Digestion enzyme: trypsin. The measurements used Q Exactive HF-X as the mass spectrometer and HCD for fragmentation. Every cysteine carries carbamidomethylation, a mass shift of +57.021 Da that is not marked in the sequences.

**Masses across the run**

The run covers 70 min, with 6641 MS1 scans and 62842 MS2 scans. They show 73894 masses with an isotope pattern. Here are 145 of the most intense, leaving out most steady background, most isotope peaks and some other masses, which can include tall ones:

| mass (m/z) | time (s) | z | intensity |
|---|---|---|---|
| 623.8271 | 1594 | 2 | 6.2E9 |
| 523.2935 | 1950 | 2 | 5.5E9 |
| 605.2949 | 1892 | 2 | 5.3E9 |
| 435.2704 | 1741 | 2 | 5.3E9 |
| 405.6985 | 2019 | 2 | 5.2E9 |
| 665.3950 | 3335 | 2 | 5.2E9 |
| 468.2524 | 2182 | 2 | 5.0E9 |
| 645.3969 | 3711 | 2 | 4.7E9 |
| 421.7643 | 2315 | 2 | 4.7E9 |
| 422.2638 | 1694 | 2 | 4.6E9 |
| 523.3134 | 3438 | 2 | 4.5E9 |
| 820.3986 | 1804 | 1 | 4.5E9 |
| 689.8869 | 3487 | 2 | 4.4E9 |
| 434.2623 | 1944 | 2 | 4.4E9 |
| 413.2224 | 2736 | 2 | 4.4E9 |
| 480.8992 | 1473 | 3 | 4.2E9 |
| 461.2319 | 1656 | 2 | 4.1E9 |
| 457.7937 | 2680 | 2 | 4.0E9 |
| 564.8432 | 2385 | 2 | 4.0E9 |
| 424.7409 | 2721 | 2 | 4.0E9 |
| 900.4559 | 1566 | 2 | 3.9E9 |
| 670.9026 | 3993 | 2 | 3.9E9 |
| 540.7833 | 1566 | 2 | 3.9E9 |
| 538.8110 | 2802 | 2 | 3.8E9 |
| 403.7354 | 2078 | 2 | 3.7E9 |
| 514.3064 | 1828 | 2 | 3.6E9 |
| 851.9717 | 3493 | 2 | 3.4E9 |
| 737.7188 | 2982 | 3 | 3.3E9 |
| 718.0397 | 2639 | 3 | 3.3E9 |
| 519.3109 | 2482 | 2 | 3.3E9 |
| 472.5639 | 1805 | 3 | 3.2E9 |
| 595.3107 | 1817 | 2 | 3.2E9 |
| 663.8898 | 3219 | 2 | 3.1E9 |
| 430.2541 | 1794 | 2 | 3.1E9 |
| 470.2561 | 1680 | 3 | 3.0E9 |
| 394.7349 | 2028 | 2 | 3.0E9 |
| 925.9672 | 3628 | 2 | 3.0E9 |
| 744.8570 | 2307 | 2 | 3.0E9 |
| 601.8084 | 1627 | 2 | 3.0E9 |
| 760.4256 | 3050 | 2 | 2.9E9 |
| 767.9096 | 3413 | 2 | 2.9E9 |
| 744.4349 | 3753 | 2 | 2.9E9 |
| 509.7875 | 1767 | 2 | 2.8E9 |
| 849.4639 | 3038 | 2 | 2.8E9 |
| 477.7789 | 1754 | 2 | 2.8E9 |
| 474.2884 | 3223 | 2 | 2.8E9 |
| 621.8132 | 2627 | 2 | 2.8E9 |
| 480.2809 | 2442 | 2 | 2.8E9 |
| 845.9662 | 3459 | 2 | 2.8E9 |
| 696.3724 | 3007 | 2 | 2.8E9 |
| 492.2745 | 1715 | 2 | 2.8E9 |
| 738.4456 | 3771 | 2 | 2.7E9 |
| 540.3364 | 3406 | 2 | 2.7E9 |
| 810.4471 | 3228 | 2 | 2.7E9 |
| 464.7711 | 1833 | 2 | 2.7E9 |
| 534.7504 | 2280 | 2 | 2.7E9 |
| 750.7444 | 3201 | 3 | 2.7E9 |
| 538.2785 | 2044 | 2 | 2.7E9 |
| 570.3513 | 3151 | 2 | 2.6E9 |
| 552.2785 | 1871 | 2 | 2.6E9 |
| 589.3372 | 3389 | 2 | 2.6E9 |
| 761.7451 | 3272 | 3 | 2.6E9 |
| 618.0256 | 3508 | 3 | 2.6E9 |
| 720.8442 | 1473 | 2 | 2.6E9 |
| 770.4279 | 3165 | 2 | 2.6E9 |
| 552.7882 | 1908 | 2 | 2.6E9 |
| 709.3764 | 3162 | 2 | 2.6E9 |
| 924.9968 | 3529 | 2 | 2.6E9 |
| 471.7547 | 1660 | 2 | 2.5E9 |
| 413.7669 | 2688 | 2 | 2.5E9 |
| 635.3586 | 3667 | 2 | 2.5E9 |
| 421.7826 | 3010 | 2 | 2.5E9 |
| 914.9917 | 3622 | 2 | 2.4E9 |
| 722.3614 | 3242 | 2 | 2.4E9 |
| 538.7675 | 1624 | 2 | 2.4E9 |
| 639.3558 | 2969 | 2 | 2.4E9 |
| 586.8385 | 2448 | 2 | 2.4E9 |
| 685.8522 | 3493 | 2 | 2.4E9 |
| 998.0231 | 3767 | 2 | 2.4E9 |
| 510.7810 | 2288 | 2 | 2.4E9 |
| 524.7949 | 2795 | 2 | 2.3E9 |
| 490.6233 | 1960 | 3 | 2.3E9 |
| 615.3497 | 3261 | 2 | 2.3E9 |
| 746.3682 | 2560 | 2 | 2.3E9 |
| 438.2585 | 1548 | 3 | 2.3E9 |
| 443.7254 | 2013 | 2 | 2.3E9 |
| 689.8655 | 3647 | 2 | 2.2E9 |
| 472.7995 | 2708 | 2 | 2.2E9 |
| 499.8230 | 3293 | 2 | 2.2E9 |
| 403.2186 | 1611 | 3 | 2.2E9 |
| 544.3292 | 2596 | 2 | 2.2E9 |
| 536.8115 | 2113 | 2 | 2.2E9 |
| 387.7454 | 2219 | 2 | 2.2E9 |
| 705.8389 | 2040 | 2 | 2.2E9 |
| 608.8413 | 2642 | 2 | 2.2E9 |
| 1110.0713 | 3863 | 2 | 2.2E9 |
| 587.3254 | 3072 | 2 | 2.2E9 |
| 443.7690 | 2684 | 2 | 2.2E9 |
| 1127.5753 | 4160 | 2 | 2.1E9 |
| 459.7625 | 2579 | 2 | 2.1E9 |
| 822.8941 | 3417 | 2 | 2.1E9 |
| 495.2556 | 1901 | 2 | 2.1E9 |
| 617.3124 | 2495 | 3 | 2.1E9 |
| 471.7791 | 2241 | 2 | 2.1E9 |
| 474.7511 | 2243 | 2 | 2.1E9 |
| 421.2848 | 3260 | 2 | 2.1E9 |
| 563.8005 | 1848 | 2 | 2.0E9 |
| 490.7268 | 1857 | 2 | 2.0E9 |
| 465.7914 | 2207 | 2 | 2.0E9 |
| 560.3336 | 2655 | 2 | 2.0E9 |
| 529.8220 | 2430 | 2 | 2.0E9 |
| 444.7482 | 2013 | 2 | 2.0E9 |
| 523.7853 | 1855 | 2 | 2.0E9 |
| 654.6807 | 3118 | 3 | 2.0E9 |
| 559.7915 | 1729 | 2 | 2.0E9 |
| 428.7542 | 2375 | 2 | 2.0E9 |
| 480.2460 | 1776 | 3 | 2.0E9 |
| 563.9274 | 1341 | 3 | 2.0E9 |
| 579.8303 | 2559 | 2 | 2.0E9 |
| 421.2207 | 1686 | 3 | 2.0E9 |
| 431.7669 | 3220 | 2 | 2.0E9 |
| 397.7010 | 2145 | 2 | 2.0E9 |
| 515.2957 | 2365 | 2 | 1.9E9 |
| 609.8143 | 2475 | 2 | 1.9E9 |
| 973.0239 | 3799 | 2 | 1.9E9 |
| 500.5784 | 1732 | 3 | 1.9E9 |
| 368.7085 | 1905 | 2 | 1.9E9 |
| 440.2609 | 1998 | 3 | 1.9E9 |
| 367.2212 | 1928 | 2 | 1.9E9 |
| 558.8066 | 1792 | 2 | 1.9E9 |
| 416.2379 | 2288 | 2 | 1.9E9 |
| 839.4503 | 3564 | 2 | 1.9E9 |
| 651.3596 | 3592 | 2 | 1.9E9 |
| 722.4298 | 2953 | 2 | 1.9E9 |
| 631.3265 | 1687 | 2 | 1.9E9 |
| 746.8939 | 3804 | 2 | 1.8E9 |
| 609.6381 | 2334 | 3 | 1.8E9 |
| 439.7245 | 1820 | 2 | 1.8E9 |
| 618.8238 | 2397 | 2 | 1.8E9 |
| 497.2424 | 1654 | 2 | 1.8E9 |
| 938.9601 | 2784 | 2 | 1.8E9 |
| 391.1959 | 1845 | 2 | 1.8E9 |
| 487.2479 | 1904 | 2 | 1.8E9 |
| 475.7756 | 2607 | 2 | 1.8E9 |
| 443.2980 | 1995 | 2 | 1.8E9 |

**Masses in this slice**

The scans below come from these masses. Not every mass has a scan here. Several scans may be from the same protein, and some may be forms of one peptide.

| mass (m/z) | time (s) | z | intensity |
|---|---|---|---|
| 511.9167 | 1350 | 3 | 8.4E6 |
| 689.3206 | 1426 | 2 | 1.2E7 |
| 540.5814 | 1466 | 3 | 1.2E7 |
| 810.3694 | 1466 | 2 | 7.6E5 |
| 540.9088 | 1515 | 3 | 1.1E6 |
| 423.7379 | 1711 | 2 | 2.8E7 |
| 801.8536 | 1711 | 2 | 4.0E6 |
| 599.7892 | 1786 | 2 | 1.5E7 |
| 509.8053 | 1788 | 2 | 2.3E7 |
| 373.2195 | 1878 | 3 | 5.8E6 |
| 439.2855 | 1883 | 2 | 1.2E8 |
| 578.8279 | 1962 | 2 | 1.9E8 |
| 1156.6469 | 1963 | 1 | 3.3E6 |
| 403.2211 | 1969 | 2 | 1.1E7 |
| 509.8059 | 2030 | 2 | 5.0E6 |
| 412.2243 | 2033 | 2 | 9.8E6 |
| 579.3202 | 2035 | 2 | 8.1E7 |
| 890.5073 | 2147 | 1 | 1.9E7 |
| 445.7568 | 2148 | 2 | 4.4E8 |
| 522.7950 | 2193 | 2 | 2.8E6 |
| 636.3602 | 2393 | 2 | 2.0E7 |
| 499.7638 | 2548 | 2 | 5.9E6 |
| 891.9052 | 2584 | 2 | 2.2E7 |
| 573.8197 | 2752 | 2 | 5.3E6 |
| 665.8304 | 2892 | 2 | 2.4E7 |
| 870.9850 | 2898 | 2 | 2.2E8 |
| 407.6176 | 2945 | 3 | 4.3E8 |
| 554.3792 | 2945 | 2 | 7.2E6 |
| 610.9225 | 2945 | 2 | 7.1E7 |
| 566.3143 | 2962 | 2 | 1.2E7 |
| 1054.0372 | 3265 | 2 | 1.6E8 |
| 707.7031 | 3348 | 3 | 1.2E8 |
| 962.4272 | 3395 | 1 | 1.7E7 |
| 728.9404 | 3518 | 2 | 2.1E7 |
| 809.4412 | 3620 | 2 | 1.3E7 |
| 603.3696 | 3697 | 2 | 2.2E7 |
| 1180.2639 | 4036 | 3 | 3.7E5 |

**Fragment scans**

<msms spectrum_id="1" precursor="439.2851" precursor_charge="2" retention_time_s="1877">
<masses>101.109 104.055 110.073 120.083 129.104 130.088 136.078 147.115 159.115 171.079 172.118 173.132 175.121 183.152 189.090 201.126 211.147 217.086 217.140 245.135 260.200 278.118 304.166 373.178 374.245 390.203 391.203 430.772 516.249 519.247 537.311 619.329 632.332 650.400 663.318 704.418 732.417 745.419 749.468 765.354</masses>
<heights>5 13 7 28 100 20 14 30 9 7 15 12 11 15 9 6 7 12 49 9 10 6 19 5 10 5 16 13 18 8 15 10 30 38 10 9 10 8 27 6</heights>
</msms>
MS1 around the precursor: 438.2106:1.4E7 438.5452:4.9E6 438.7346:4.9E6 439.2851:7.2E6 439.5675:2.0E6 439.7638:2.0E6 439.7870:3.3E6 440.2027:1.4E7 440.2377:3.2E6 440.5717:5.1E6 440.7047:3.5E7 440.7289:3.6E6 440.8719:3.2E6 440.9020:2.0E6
Assignment: KVIYNLK (confidence 99%)
From: Trypsin-like peptidase domain-containing protein (RAK27_14345, A0AAW9KCJ5)
Assigned peaks: 147.115 (y(1)), 260.200 (y(2)), 374.245 (y(3)), 537.311 (y(4)), 650.400 (y(5)), 749.468 (y(6)), 129.104 (y(1)-H2O), 130.088 (y(1)-NH3), 211.147 (b(2)-NH3), 101.109 (a(1)), 430.772 (precursor-NH3(2+)), 391.203 (int. IYN), 136.078 (immonium Y)
Probable co-eluting peptide: MIIEQDK, charge 2, m/z 438.73; its peaks: 245.135 (b(2)), 390.203 (y(3)), 519.247 (y(4)), 632.332 (y(5)), 745.419 (y(6))

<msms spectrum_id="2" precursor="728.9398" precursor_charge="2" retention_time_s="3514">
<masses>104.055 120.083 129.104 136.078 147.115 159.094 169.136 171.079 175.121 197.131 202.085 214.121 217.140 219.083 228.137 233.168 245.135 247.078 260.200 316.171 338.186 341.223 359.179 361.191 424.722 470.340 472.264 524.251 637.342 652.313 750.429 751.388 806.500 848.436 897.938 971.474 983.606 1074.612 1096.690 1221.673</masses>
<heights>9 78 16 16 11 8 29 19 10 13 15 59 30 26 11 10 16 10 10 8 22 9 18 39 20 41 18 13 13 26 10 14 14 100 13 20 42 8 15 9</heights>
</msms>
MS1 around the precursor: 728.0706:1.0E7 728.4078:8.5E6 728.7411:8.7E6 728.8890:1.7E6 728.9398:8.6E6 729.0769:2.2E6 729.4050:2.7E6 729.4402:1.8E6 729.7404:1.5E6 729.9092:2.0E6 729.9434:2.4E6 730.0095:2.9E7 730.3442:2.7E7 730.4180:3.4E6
Assignment: VNFLGTNLQPILK (confidence 99%)
From: histidine kinase (walK, A0AAW9JX07)
Assigned peaks: 147.115 (y(1)), 260.200 (y(2)), 470.340 (y(4)), 983.606 (y(9)), 1096.690 (y(10)), 214.121 (b(2)), 361.191 (b(3)), 129.104 (y(1)-H2O), 120.083 (immonium F)

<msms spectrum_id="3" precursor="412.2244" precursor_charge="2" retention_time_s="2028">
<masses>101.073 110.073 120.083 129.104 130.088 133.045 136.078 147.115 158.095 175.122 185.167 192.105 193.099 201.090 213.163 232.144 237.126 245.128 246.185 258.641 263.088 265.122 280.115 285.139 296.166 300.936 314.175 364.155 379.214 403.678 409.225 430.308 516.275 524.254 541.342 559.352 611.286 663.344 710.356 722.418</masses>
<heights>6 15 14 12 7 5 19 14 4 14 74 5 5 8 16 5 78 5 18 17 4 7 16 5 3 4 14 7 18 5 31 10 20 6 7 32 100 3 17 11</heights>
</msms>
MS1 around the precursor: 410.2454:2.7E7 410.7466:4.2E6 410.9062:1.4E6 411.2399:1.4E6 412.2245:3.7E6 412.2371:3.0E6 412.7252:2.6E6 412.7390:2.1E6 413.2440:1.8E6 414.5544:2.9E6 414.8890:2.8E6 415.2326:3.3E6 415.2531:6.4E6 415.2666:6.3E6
Assignment: LVSDFSR (confidence 99%)
From: histidine kinase (walK, A0AAW9JX07)
Assigned peaks: 175.122 (y(1)), 409.225 (y(3)), 524.254 (y(4)), 611.286 (y(5)), 710.356 (y(6)), 213.163 (b(2)), 158.095 (y(1)-NH3), 245.128 (y(2)-NH3), 185.167 (a(2)), 120.083 (immonium F)

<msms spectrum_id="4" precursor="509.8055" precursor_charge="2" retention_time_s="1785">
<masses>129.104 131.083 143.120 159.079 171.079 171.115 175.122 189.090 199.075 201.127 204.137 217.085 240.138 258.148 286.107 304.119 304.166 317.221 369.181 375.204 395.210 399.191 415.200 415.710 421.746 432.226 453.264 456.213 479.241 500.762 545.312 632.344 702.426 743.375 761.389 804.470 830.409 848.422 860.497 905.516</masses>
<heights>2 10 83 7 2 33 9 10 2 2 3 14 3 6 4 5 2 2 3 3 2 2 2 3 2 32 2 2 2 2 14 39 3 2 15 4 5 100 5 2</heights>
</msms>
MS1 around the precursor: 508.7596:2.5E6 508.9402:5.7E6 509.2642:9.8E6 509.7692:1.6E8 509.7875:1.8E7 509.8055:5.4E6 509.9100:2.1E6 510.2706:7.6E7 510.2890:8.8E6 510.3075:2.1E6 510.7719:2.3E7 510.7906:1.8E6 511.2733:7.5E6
Assignment: ITDSVSLRK (confidence 90%)
From: Trypsin-like peptidase domain-containing protein (RAK27_14345, A0AAW9KCJ5)
Assigned peaks: 804.470 (y(7)), 905.516 (y(8)), 453.264 (y(8)(2+)), 399.191 (b(4)-H2O)

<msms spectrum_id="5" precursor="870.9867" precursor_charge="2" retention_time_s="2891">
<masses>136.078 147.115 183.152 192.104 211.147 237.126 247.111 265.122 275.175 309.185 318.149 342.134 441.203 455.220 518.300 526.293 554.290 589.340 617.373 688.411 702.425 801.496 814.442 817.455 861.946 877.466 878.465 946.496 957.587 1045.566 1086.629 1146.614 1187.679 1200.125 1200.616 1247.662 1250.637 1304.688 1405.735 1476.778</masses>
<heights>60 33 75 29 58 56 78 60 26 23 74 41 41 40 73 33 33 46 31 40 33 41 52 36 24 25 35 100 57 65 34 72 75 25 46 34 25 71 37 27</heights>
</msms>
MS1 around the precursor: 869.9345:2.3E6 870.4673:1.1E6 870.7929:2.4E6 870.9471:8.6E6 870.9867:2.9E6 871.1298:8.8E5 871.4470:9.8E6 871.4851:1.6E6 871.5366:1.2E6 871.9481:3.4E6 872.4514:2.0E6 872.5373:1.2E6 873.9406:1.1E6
Assignment: LPEDVTEGVVITNVQK (confidence 99%)
From: Trypsin-like peptidase domain-containing protein (RAK27_14345, A0AAW9KCJ5)
Assigned peaks: 147.115 (y(1)), 275.175 (y(2)), 589.340 (y(5)), 702.425 (y(6)), 801.496 (y(7)), 957.587 (y(9)), 1086.629 (y(10)), 1187.679 (y(11)), 814.442 (y(15)(2+)), 211.147 (b(2)), 455.220 (b(4)), 554.290 (b(5)), 183.152 (a(2)), 526.293 (a(5)), 342.134 (int. PED), 441.203 (int. PEDV)

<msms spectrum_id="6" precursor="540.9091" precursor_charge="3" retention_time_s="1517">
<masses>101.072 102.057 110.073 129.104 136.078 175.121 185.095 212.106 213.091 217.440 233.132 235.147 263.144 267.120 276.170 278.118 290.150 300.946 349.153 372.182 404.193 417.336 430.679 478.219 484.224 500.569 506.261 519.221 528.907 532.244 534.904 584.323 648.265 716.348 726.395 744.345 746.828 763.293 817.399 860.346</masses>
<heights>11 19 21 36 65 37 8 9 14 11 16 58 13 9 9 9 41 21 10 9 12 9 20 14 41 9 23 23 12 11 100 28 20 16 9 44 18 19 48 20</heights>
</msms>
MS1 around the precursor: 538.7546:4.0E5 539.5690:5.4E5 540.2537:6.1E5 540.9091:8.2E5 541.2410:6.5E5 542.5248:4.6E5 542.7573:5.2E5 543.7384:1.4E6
Assignment: QSERPYPDEN[+0.9840]NDR (confidence 70%); QSERPYPDENN[+0.9840]DR (confidence 30%)
From: histidine kinase (walK, A0AAW9JX07)
Assigned peaks for the leading candidate: 175.121 (y(1)), 290.150 (y(2)), 404.193 (y(3)), 519.221 (y(4)), 648.265 (y(5)), 763.293 (y(6)), 860.346 (y(7)), 430.679 (y(7)(2+)), 746.828 (y(12)(2+)), 484.224 (b(4)-NH3), 744.345 (b(6)-NH3), 372.182 (b(6)-H2O(2+)), 478.219 (b(8)-H2O(2+)), 101.072 (a(1)), 534.904 (precursor-H2O(3+)), 185.095 (int. PD-CO), 213.091 (int. PD), 102.057 (immonium E), 136.078 (immonium Y)

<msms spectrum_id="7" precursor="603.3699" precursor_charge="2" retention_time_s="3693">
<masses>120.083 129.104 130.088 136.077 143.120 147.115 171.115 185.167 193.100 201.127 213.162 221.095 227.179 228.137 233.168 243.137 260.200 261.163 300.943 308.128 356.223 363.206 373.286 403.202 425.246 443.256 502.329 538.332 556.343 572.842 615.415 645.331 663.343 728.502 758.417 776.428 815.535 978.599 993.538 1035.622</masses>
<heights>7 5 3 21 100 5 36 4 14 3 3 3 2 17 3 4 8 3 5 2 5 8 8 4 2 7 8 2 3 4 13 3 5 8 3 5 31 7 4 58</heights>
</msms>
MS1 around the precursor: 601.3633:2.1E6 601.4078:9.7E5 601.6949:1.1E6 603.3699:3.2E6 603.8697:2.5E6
Assignment: AVGYSILEILK (confidence 99%)
From: histidine kinase (walK, A0AAW9JX07)
Assigned peaks: 147.115 (y(1)), 260.200 (y(2)), 373.286 (y(3)), 502.329 (y(4)), 615.415 (y(5)), 728.502 (y(6)), 815.535 (y(7)), 978.599 (y(8)), 1035.622 (y(9)), 171.115 (b(2)), 228.137 (b(3)), 129.104 (y(1)-H2O), 130.088 (y(1)-NH3), 143.120 (a(2)), 193.100 (int. GY-CO), 201.127 (int. SI), 221.095 (int. GY), 227.179 (int. IL), 243.137 (int. LE), 308.128 (int. GYS), 356.223 (int. ILE), 443.256 (int. SILE), 136.077 (immonium Y)

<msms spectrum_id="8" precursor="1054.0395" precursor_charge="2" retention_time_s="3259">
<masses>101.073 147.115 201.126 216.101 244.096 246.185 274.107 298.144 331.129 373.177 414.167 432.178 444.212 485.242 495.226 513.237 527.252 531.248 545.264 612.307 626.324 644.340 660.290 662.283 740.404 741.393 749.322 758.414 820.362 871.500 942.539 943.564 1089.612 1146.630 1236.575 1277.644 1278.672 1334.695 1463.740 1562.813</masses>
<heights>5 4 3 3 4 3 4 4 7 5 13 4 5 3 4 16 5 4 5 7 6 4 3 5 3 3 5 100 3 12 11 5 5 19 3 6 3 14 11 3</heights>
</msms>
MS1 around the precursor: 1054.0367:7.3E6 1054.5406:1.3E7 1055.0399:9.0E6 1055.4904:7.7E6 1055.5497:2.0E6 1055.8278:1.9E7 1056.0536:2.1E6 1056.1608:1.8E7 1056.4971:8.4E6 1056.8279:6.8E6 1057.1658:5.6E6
Assignment: ISQDTVEGMGFAIPSNDVVK (confidence 99%)
From: Trypsin-like peptidase domain-containing protein (RAK27_14345, A0AAW9KCJ5)
Assigned peaks: 147.115 (y(1)), 246.185 (y(2)), 758.414 (y(7)), 871.500 (y(8)), 942.539 (y(9)), 1089.612 (y(10)), 1146.630 (y(11)), 1334.695 (y(13)), 1463.740 (y(14)), 1562.813 (y(15)), 201.126 (b(2)), 444.212 (b(4)), 545.264 (b(5)), 644.340 (b(6)), 1236.575 (b(12)), 740.404 (y(7)-H2O), 741.393 (y(7)-NH3), 527.252 (b(5)-H2O), 626.324 (b(6)-H2O), 216.101 (int. SQ), 244.096 (int. QD), 331.129 (int. SQD), 414.167 (int. PSND), 432.178 (int. SQDT), 513.237 (int. PSNDV), 612.307 (int. PSNDVV), 101.073 (immonium Q)

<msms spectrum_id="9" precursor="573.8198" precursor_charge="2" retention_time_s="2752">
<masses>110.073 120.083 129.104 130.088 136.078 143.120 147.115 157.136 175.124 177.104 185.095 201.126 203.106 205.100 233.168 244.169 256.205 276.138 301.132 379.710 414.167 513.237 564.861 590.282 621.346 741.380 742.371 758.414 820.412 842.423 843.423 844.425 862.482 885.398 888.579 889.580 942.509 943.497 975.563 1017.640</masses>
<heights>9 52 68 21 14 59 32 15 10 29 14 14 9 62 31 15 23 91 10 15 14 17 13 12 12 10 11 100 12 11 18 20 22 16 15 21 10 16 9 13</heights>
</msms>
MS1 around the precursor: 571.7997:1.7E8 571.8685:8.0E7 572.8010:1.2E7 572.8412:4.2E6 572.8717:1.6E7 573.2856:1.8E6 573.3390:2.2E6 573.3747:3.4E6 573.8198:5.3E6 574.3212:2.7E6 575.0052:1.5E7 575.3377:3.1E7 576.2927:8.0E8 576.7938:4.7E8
Compared with scan 8, this peptide measures about 960.44 Da lighter. The peaks in common include scan 8's y(1) and y(7). Shifted by that mass: that scan's b(12) to 276.138 (b(3) here).
Assignment: GFAIPSNDVVK (confidence 75%)
From: Trypsin-like peptidase domain-containing protein (RAK27_14345, A0AAW9KCJ5), if the peptide is right
Assigned peaks: 147.115 (y(1)), 758.414 (y(7)), 379.710 (y(7)(2+)), 205.100 (b(2)), 276.138 (b(3)), 129.104 (y(1)-H2O), 130.088 (y(1)-NH3), 177.104 (a(2)), 185.095 (int. PS), 414.167 (int. PSND), 513.237 (int. PSNDV), 120.083 (immonium F)

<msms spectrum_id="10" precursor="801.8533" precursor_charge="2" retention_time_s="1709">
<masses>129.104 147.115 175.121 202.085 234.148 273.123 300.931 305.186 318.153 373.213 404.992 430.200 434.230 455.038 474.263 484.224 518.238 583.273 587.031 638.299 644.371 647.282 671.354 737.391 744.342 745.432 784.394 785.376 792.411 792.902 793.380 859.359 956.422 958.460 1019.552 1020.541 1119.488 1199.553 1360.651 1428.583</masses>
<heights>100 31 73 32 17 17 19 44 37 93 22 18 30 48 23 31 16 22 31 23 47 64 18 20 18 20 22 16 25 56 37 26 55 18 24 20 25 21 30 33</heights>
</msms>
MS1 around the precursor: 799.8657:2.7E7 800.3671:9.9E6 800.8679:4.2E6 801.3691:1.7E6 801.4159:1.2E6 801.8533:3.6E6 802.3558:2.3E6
Assignment: [-17.0265]-QSERPYPDENNDR (confidence 99%)
From: histidine kinase (walK, A0AAW9JX07)
Assigned peaks: 175.121 (y(1)), 518.238 (y(4)), 647.282 (y(5)), 859.359 (y(7)), 1119.488 (y(9)), 638.299 (y(10)(2+)), 484.224 (b(4)), 744.342 (b(6)), 956.422 (b(8)), 1428.583 (b(12)), 273.123 (y(2)-NH3)
Probable co-eluting peptide: KIEENNETPIEGTK, charge 2, m/z 801.42; its peaks: 147.115 (y(1)), 305.186 (y(3)), 434.230 (y(4)), 644.371 (y(6)), 958.460 (b(8))

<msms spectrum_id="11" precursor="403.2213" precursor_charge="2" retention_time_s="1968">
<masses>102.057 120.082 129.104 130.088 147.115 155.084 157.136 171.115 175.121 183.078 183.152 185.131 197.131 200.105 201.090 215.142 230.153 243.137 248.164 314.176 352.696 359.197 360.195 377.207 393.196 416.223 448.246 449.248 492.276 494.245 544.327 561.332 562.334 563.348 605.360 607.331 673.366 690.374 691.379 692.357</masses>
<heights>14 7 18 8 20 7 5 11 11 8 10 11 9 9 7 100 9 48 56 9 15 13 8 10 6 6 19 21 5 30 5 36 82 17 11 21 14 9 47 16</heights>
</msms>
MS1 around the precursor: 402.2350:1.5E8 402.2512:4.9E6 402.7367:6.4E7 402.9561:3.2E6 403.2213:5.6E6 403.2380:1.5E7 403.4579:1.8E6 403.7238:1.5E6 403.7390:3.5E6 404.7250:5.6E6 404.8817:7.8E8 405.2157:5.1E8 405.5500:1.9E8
Assignment: TPLTSMR (confidence 90%)
From: histidine kinase (walK, A0AAW9JX07)
Assigned peaks: 175.121 (y(1)), 393.196 (y(3)), 494.245 (y(4)), 607.331 (y(5)), 352.696 (y(6)(2+)), 171.115 (a(2))

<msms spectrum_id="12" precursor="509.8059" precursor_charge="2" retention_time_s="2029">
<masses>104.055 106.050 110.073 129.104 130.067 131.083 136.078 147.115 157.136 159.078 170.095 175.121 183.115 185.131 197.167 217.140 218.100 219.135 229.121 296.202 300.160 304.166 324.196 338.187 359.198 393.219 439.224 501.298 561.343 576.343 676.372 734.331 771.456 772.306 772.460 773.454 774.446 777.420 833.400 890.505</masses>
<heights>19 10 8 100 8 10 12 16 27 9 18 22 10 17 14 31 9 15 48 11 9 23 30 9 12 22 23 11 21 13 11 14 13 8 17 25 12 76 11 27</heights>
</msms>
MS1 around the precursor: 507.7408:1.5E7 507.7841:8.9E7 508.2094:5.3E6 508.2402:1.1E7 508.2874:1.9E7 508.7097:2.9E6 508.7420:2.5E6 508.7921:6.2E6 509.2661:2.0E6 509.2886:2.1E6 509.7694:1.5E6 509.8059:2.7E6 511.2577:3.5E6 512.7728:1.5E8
Assignment: KITDSVSLR (confidence 99%)
From: Trypsin-like peptidase domain-containing protein (RAK27_14345, A0AAW9KCJ5)
Assigned peaks: 175.121 (y(1)), 561.343 (y(5)), 676.372 (y(6)), 777.420 (y(7)), 890.505 (y(8))

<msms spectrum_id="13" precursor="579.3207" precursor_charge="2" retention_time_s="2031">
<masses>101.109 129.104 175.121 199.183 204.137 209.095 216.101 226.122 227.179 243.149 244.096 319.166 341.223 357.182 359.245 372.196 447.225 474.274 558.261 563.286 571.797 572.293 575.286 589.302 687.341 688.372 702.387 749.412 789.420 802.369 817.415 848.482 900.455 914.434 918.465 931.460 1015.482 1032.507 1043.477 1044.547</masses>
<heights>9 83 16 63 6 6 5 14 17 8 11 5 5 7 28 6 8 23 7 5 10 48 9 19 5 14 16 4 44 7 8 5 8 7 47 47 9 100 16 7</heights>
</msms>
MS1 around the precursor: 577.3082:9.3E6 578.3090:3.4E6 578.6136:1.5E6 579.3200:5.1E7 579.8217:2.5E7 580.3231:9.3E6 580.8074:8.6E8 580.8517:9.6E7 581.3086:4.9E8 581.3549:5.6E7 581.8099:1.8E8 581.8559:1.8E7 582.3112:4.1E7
Assignment: IINELQQN[+0.9840]GK (confidence 98%)
From: Trypsin-like peptidase domain-containing protein (RAK27_14345, A0AAW9KCJ5)
Assigned peaks: 204.137 (y(2)), 319.166 (y(3)), 447.225 (y(4)), 575.286 (y(5)), 688.372 (y(6)), 817.415 (y(7)), 931.460 (y(8)), 1044.547 (y(9)), 227.179 (b(2)), 341.223 (b(3)), 129.104 (y(1)-H2O), 558.261 (y(5)-NH3), 914.434 (y(8)-NH3), 199.183 (a(2)), 357.182 (int. INE), 101.109 (immonium K)

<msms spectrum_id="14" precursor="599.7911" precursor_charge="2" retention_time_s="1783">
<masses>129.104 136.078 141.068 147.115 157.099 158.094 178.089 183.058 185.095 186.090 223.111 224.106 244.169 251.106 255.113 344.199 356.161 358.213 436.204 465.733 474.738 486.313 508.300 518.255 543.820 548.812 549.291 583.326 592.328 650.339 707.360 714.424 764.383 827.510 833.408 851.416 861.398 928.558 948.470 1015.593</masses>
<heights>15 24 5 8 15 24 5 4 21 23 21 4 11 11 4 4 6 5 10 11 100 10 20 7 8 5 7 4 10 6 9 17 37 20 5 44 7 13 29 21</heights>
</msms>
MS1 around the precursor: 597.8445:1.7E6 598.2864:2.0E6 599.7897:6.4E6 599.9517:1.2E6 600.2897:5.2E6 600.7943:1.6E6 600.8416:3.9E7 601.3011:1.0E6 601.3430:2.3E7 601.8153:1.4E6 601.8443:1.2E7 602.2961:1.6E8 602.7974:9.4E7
Assignment: YSPSGGTITCR (confidence 99%)
From: histidine kinase (walK, A0AAW9JX07)
Assigned peaks: 436.204 (y(3)), 549.291 (y(4)), 650.339 (y(5)), 707.360 (y(6)), 764.383 (y(7)), 851.416 (y(8)), 948.470 (y(9)), 474.738 (y(9)(2+)), 518.255 (y(10)(2+)), 251.106 (b(2)), 158.094 (y(1)-NH3), 833.408 (y(8)-H2O), 465.733 (y(9)-H2O(2+)), 223.111 (a(2)), 157.099 (int. SP-CO), 185.095 (int. SP), 136.078 (immonium Y)

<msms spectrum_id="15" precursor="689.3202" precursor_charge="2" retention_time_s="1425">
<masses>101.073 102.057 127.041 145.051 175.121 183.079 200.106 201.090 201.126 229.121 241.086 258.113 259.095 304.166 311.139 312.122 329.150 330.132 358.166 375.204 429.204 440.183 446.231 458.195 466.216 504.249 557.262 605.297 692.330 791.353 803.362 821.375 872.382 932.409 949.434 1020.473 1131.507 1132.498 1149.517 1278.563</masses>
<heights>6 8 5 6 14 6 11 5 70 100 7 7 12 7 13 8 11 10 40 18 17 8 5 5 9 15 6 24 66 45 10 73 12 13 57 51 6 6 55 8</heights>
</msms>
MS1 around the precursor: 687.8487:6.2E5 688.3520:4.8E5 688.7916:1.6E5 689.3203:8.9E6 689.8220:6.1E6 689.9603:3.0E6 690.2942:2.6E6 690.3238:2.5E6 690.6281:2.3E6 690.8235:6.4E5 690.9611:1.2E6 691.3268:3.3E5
Assignment: VEEAQESTEAER (confidence 99%)
From: histidine kinase (walK, A0AAW9JX07)
Assigned peaks: 175.121 (y(1)), 304.166 (y(2)), 375.204 (y(3)), 504.249 (y(4)), 605.297 (y(5)), 692.330 (y(6)), 821.375 (y(7)), 949.434 (y(8)), 1020.473 (y(9)), 1149.517 (y(10)), 1278.563 (y(11)), 229.121 (b(2)), 358.166 (b(3)), 429.204 (b(4)), 557.262 (b(5)), 803.362 (y(7)-H2O), 932.409 (y(8)-NH3), 466.216 (y(8)-H2O(2+)), 1131.507 (y(10)-H2O), 1132.498 (y(10)-NH3), 201.126 (a(2)), 183.079 (int. EA-H2O), 200.106 (int. AQ), 201.090 (int. EA), 241.086 (int. EE-H2O), 258.113 (int. QE), 259.095 (int. EE), 311.139 (int. EAQ-H2O), 312.122 (int. EEA-H2O), 329.150 (int. EAQ), 330.132 (int. EEA), 458.195 (int. EEAQ), 101.073 (immonium Q), 102.057 (immonium E)

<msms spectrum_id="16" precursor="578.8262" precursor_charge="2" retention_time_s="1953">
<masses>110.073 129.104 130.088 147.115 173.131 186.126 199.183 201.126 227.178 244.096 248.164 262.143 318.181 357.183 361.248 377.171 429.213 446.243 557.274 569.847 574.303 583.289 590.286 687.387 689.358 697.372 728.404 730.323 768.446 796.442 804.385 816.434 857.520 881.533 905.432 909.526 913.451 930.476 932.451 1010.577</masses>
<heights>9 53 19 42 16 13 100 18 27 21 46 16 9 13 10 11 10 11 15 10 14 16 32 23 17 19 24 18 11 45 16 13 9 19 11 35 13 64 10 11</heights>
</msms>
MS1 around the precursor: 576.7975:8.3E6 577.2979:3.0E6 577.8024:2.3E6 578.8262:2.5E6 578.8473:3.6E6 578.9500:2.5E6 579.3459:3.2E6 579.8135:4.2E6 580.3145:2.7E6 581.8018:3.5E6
Compared with scan 13, this peptide measures about 0.99 Da lighter. The peaks in common include that scan's b(2). Moved by the same mass: scan 13's y(3) to 318.181, y(4) to 446.243, y(5) to 574.303, y(6) to 687.387, y(7) to 816.434.
Assignment: IINELQQNGK (confidence 99%)
From: Trypsin-like peptidase domain-containing protein (RAK27_14345, A0AAW9KCJ5)
Assigned peaks: 147.115 (y(1)), 318.181 (y(3)), 446.243 (y(4)), 574.303 (y(5)), 687.387 (y(6)), 816.434 (y(7)), 930.476 (y(8)), 227.178 (b(2)), 129.104 (y(1)-H2O), 130.088 (y(1)-NH3), 186.126 (y(2)-H2O), 429.213 (y(4)-NH3), 557.274 (y(5)-NH3), 913.451 (y(8)-NH3), 199.183 (a(2)), 244.096 (int. NE), 357.183 (int. INE)

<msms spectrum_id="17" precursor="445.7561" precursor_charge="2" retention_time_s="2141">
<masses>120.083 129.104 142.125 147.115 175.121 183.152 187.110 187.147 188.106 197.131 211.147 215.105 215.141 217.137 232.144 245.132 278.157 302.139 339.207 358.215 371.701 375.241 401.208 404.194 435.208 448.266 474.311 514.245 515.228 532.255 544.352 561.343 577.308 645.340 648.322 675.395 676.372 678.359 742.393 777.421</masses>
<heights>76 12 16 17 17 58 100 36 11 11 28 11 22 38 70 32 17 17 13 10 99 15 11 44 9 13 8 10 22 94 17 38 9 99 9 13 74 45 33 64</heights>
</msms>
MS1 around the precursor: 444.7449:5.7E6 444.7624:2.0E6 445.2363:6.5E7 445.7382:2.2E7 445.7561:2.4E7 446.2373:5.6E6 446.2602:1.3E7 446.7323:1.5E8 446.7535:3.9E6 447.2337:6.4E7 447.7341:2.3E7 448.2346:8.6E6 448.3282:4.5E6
Compared with scan 12, this peptide measures about 128.10 Da lighter. Recurring here: scan 12's y(1), y(5), y(6) and y(7).
Assignment: ITDSVSLR (confidence 99%)
From: Trypsin-like peptidase domain-containing protein (RAK27_14345, A0AAW9KCJ5)
Assigned peaks: 175.121 (y(1)), 375.241 (y(3)), 474.311 (y(4)), 561.343 (y(5)), 676.372 (y(6)), 777.421 (y(7)), 215.141 (b(2)), 358.215 (y(3)-NH3), 197.131 (b(2)-H2O), 187.147 (a(2)), 302.139 (int. DSV)

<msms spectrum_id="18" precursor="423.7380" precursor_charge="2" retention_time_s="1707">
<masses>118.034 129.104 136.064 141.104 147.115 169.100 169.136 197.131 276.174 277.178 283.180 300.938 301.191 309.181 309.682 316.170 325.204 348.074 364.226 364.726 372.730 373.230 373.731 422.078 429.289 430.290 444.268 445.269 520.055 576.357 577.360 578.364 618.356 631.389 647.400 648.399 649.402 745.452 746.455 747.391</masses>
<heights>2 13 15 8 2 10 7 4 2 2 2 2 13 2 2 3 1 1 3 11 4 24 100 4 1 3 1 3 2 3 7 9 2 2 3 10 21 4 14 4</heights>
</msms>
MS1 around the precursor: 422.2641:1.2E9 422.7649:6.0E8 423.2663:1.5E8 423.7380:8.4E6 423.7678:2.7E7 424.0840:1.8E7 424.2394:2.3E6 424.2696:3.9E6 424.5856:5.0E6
Assignment: VGDTVEVK (confidence 35%)
From: Trypsin-like peptidase domain-containing protein (RAK27_14345, A0AAW9KCJ5), if the peptide is right
Assigned peaks: 147.115 (y(1)), 747.391 (y(7)), 129.104 (a(2))

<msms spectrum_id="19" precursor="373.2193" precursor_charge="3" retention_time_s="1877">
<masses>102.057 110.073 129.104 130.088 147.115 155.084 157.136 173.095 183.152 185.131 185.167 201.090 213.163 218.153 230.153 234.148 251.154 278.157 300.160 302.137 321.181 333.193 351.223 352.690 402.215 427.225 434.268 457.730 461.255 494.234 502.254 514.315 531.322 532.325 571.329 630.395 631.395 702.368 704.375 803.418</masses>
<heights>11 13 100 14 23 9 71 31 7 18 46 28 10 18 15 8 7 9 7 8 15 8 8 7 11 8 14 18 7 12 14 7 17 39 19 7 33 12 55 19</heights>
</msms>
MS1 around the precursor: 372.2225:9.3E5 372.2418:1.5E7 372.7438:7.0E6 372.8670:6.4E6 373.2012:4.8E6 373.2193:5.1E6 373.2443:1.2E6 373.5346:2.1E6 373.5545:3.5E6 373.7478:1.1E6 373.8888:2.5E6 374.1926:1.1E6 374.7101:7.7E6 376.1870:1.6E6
Assignment: AITKPISEMK (confidence 99%)
From: histidine kinase (walK, A0AAW9JX07)
Assigned peaks: 147.115 (y(1)), 278.157 (y(2)), 494.234 (y(4)), 704.375 (y(6)), 352.690 (y(6)(2+)), 185.131 (b(2)), 129.104 (y(1)-H2O), 130.088 (y(1)-NH3), 157.136 (a(2)), 427.225 (int. PISE), 102.057 (immonium E)

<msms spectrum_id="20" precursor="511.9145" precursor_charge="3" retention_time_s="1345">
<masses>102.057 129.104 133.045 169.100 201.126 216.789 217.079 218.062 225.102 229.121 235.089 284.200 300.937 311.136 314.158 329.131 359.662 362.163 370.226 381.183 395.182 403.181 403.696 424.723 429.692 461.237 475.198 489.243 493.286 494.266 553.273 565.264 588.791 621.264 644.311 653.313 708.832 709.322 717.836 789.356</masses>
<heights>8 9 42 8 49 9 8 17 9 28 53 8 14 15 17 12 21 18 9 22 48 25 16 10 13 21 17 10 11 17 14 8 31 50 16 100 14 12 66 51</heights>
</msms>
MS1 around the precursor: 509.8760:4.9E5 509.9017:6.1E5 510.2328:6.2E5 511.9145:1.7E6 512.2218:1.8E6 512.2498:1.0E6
Assignment: VEEAQESTEAERR (confidence 99%)
From: histidine kinase (walK, A0AAW9JX07)
Assigned peaks: 424.723 (y(7)(2+)), 489.243 (y(8)(2+)), 553.273 (y(9)(2+)), 588.791 (y(10)(2+)), 653.313 (y(11)(2+)), 717.836 (y(12)(2+)), 229.121 (b(2)), 644.311 (y(11)-H2O(2+)), 708.832 (y(12)-H2O(2+)), 709.322 (y(12)-NH3(2+)), 201.126 (a(2)), 102.057 (immonium E)

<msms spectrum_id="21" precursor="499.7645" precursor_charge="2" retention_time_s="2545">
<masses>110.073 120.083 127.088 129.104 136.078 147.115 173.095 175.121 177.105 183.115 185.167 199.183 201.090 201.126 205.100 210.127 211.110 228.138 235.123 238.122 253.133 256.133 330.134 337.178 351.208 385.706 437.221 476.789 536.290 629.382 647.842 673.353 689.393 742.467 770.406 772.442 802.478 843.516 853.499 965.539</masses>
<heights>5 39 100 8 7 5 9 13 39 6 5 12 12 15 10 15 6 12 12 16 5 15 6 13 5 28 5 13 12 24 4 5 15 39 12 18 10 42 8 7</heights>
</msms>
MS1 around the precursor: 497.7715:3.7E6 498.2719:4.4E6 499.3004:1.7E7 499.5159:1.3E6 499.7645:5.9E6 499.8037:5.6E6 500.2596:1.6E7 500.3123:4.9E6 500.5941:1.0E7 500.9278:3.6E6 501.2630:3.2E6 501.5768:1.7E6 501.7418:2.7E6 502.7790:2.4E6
Assignment: DIPHVFDR (confidence 90%)
From: histidine kinase (walK, A0AAW9JX07)
Assigned peaks: 175.121 (y(1)), 437.221 (y(3)), 536.290 (y(4)), 673.353 (y(5)), 337.178 (y(5)(2+)), 770.406 (y(6)), 385.706 (y(6)(2+)), 211.110 (b(2)-H2O), 201.126 (a(2)), 110.073 (immonium H), 120.083 (immonium F)

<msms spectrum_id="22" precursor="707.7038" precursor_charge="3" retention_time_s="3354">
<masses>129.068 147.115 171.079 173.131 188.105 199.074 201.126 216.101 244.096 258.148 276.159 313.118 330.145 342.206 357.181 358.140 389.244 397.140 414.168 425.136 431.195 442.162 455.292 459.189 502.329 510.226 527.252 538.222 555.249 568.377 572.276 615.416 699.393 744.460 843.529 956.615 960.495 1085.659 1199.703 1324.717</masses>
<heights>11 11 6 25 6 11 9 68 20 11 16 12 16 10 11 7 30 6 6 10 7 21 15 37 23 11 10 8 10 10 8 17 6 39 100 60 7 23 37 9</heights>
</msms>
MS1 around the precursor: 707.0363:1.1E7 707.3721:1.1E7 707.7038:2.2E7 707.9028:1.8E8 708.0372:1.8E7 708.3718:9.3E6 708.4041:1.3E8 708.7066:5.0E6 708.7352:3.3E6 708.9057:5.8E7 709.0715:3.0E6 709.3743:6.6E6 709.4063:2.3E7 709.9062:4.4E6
Assignment: unknown

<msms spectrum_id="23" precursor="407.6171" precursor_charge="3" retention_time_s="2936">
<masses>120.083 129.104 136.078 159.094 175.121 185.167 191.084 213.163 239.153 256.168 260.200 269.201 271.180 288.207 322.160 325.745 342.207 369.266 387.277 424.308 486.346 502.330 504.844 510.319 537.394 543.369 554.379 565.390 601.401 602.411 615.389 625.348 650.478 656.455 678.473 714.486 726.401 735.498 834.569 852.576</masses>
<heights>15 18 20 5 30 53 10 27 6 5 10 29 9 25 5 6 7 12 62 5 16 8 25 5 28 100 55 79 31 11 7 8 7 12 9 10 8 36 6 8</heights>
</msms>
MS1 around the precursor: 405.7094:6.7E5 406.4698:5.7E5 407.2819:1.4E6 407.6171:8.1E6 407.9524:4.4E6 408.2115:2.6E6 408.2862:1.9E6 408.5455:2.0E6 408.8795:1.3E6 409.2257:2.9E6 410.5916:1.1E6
Assignment: IVRPVLGVVLR (confidence 99%)
From: Trypsin-like peptidase domain-containing protein (RAK27_14345, A0AAW9KCJ5)
Assigned peaks: 175.121 (y(1)), 288.207 (y(2)), 387.277 (y(3)), 486.346 (y(4)), 543.369 (y(5)), 656.455 (y(6)), 852.576 (y(8)), 504.844 (y(9)(2+)), 554.379 (y(10)(2+)), 213.163 (b(2)), 369.266 (b(3)), 565.390 (b(5)), 678.473 (b(6)), 735.498 (b(7)), 834.569 (b(8)), 271.180 (y(2)-NH3), 185.167 (a(2)), 537.394 (a(5)), 650.478 (a(6)), 256.168 (int. GVV)

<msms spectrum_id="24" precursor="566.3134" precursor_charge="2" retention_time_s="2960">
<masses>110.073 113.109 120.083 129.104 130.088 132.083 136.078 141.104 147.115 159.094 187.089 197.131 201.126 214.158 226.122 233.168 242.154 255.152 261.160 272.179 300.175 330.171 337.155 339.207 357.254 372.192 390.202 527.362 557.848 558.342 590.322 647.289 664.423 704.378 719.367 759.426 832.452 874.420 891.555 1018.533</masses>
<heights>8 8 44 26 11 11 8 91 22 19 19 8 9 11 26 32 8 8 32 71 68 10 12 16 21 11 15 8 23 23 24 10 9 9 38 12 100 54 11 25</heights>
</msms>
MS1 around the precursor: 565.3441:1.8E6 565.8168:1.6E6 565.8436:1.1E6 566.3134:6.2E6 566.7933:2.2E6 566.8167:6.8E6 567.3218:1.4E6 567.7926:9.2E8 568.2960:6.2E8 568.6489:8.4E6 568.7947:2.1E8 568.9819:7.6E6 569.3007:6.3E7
Assignment: IWLESIENK (confidence 99%)
From: histidine kinase (walK, A0AAW9JX07)
Assigned peaks: 147.115 (y(1)), 261.160 (y(2)), 390.202 (y(3)), 590.322 (y(5)), 719.367 (y(6)), 832.452 (y(7)), 1018.533 (y(8)), 300.175 (b(2)), 129.104 (y(1)-H2O), 130.088 (y(1)-NH3), 372.192 (y(3)-H2O), 272.179 (a(2)), 201.126 (int. SI), 330.171 (int. LES), 159.094 (immonium W)

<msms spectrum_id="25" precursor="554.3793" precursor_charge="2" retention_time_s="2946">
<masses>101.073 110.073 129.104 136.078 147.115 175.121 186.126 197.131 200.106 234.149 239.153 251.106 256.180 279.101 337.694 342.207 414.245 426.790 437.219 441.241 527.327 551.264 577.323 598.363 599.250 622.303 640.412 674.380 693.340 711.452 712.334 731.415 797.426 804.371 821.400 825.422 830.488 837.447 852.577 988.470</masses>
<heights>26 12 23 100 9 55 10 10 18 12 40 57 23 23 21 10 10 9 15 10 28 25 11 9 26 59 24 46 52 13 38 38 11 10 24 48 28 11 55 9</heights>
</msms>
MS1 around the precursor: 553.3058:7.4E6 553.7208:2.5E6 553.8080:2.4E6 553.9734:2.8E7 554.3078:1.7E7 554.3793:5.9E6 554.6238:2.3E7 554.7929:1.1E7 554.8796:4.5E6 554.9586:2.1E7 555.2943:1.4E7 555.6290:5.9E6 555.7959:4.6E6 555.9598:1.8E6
Assignment: no confident match

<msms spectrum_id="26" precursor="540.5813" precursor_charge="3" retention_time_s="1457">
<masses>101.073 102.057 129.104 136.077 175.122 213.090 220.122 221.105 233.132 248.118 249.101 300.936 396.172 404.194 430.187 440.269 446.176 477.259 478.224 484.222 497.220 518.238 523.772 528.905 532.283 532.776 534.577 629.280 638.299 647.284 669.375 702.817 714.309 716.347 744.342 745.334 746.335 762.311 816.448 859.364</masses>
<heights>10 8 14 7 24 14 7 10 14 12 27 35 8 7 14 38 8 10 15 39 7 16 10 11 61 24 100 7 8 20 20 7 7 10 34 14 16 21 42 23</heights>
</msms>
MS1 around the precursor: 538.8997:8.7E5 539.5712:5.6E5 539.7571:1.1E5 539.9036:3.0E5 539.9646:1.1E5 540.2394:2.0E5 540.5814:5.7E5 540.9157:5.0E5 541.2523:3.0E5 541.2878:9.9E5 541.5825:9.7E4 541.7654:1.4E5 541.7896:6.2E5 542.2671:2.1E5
Against scan 10, this peptide measures about 17.03 Da heavier. Recurring here: that scan's y(1), y(4), y(5), y(7) and y(10)(2+).
Assignment: QSERPYPDENNDR (confidence 99%)
From: histidine kinase (walK, A0AAW9JX07)
Assigned peaks: 175.122 (y(1)), 404.194 (y(3)), 518.238 (y(4)), 647.284 (y(5)), 762.311 (y(6)), 859.364 (y(7)), 430.187 (y(7)(2+)), 638.299 (y(10)(2+)), 702.817 (y(11)(2+)), 746.335 (y(12)(2+)), 484.222 (b(4)-NH3), 744.342 (b(6)-NH3), 478.224 (b(8)-H2O(2+)), 714.309 (b(12)-H2O(2+)), 101.073 (a(1)), 534.577 (precursor-H2O(3+)), 213.090 (int. PD), 102.057 (immonium E), 136.077 (immonium Y)

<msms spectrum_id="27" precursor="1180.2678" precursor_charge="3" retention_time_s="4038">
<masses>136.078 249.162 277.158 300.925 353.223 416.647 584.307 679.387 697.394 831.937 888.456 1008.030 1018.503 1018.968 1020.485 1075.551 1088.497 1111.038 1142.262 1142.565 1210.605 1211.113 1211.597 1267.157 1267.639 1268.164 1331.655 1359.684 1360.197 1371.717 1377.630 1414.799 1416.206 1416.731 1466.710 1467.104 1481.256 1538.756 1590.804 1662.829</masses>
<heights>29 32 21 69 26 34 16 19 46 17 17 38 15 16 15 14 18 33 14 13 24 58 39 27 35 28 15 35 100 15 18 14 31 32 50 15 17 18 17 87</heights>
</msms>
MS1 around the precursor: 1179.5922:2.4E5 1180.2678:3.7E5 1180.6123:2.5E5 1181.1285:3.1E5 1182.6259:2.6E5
Assignment: IYGQDELGQLSLAIN[+0.9840]DLSTKVEEAQESTEAER picked at isotope +1 (confidence 85%)
From: histidine kinase (walK, A0AAW9JX07)
Assigned peaks: 1020.485 (y(9)), 1377.630 (y(12)), 1018.968 (y(18)(2+)), 1111.038 (y(20)(2+)), 1211.113 (y(22)(2+)), 1267.639 (y(23)(2+)), 1331.655 (y(24)(2+)), 1360.197 (y(25)(2+)), 1416.731 (y(26)(2+)), 1481.256 (y(27)(2+)), 1538.756 (y(28)(2+)), 277.158 (b(2)), 1371.717 (b(13)-NH3), 249.162 (a(2)), 136.078 (immonium Y)

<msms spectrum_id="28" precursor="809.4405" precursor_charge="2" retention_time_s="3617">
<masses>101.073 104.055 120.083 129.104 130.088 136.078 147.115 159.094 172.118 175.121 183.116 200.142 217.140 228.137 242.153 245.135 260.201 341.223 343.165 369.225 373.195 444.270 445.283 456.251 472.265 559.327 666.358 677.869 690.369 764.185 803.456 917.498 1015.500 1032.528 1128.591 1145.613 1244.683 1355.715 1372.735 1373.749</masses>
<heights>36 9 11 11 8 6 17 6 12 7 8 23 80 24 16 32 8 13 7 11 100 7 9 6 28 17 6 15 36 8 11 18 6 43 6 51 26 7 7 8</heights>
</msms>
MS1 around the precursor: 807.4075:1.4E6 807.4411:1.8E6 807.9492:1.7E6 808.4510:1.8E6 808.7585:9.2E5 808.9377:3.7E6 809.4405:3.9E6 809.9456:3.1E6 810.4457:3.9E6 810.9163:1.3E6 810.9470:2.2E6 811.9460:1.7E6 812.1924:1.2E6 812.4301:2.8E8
Assignment: MIQVLDNIMNNAIK picked at isotope +1 (confidence 99%)
From: histidine kinase (walK, A0AAW9JX07)
Assigned peaks: 147.115 (y(1)), 260.201 (y(2)), 445.283 (y(4)), 559.327 (y(5)), 690.369 (y(6)), 803.456 (y(7)), 917.498 (y(8)), 1032.528 (y(9)), 1145.613 (y(10)), 1244.683 (y(11)), 1372.735 (y(12)), 245.135 (b(2)), 373.195 (b(3)), 472.265 (b(4)), 129.104 (y(1)-H2O), 130.088 (y(1)-NH3), 1015.500 (y(9)-NH3), 1128.591 (y(10)-NH3), 1355.715 (y(12)-NH3), 677.869 (y(12)-H2O(2+)), 217.140 (a(2)), 444.270 (a(4)), 200.142 (int. QV-CO), 228.137 (int. QV), 242.153 (int. IQ), 341.223 (int. IQV), 343.165 (int. LDN), 456.251 (int. QVLD), 101.073 (immonium Q), 104.055 (immonium M), 1373.749 (y(12) M+1)

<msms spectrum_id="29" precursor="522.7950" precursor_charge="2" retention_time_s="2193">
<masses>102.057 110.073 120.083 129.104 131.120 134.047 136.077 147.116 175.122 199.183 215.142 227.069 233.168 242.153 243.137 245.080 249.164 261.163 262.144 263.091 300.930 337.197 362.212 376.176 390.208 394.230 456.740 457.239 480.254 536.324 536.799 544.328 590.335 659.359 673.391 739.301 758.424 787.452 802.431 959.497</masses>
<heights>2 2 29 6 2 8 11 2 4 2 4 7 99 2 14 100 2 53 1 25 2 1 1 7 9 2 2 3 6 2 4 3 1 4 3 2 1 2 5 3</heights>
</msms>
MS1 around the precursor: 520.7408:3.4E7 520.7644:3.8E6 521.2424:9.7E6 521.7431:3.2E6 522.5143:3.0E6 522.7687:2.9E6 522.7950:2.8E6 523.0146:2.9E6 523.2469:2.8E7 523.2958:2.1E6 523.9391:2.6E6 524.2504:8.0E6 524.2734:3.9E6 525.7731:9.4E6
Assignment: IQEHFTLR picked at isotope +1 (confidence 65%)
From: histidine kinase (walK, A0AAW9JX07), if the peptide is right
Assigned peaks: 175.122 (y(1)), 536.324 (y(4)), 673.391 (y(5)), 337.197 (y(5)(2+)), 802.431 (y(6)), 242.153 (b(2)), 456.740 (y(7)-H2O(2+)), 457.239 (y(7)-NH3(2+)), 102.057 (immonium E), 110.073 (immonium H), 120.083 (immonium F)

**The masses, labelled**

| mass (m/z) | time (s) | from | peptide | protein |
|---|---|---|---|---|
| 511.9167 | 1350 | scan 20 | VEEAQESTEAERR | walK |
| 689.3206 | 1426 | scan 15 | VEEAQESTEAER | walK |
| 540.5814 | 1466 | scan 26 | QSERPYPDENNDR | walK |
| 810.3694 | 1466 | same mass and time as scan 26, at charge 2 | QSERPYPDENNDR | walK |
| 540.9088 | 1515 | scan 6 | QSERPYPDEN[+0.9840]NDR (site uncertain) | walK |
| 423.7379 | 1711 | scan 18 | VGDTVEVK (only a guess) | Trypsin-like peptidase domain-containing protein (A0AAW9KCJ5), if the peptide is right |
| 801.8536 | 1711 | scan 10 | [-17.0265]-QSERPYPDENNDR | walK |
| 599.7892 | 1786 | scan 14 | YSPSGGTITCR | walK |
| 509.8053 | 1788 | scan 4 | ITDSVSLRK | Trypsin-like peptidase domain-containing protein (A0AAW9KCJ5) |
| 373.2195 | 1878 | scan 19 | AITKPISEMK | walK |
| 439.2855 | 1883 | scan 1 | KVIYNLK | Trypsin-like peptidase domain-containing protein (A0AAW9KCJ5) |
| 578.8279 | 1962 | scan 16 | IINELQQNGK | Trypsin-like peptidase domain-containing protein (A0AAW9KCJ5) |
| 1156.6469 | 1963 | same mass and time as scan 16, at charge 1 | IINELQQNGK | Trypsin-like peptidase domain-containing protein (A0AAW9KCJ5) |
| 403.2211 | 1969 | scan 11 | TPLTSMR | walK |
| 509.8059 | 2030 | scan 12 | KITDSVSLR | Trypsin-like peptidase domain-containing protein (A0AAW9KCJ5) |
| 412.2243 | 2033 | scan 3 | LVSDFSR | walK |
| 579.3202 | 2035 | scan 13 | IINELQQN[+0.9840]GK | Trypsin-like peptidase domain-containing protein (A0AAW9KCJ5) |
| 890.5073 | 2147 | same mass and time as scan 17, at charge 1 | ITDSVSLR | Trypsin-like peptidase domain-containing protein (A0AAW9KCJ5) |
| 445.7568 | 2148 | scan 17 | ITDSVSLR | Trypsin-like peptidase domain-containing protein (A0AAW9KCJ5) |
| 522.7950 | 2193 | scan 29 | IQEHFTLR picked at isotope +1 (uncertain) | walK, if the peptide is right |
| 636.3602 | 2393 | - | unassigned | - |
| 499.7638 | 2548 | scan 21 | DIPHVFDR | walK |
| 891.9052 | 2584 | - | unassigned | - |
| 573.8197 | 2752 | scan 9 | GFAIPSNDVVK (uncertain) | Trypsin-like peptidase domain-containing protein (A0AAW9KCJ5), if the peptide is right |
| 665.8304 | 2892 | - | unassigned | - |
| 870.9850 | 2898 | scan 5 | LPEDVTEGVVITNVQK | Trypsin-like peptidase domain-containing protein (A0AAW9KCJ5) |
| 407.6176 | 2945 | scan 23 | IVRPVLGVVLR | Trypsin-like peptidase domain-containing protein (A0AAW9KCJ5) |
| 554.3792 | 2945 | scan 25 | unassigned | - |
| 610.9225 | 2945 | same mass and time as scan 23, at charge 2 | IVRPVLGVVLR | Trypsin-like peptidase domain-containing protein (A0AAW9KCJ5) |
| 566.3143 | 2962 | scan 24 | IWLESIENK | walK |
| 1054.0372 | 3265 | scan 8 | ISQDTVEGMGFAIPSNDVVK | Trypsin-like peptidase domain-containing protein (A0AAW9KCJ5) |
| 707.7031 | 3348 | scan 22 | unassigned | - |
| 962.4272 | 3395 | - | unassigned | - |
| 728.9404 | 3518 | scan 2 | VNFLGTNLQPILK | walK |
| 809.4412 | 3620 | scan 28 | MIQVLDNIMNNAIK picked at isotope +1 | walK |
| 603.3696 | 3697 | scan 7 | AVGYSILEILK | walK |
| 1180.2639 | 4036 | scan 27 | IYGQDELGQLSLAIN[+0.9840]DLSTKVEEAQESTEAER picked at isotope +1 | walK |

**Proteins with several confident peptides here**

- Scans 1, 4, 5, 8, 12, 13, 16, 17 and 23: 8 peptides of Trypsin-like peptidase domain-containing protein (RAK27_14345, A0AAW9KCJ5). These scans cover residues 388-428, 444-459 and 481-496 of its 524 residues. Scans 9 and 18 may belong here too.
- Scans 2, 3, 6, 7, 10, 11, 14, 15, 19, 20, 21, 24, 26, 27 and 28: 13 peptides of histidine kinase (walK, A0AAW9JX07). These scans cover residues 54-66, 80-86, 129-141, 201-210, 227-259, 299-309, 386-392, 495-519, 542-549 and 582-590 of its 609 residues. Scan 29 may belong here too.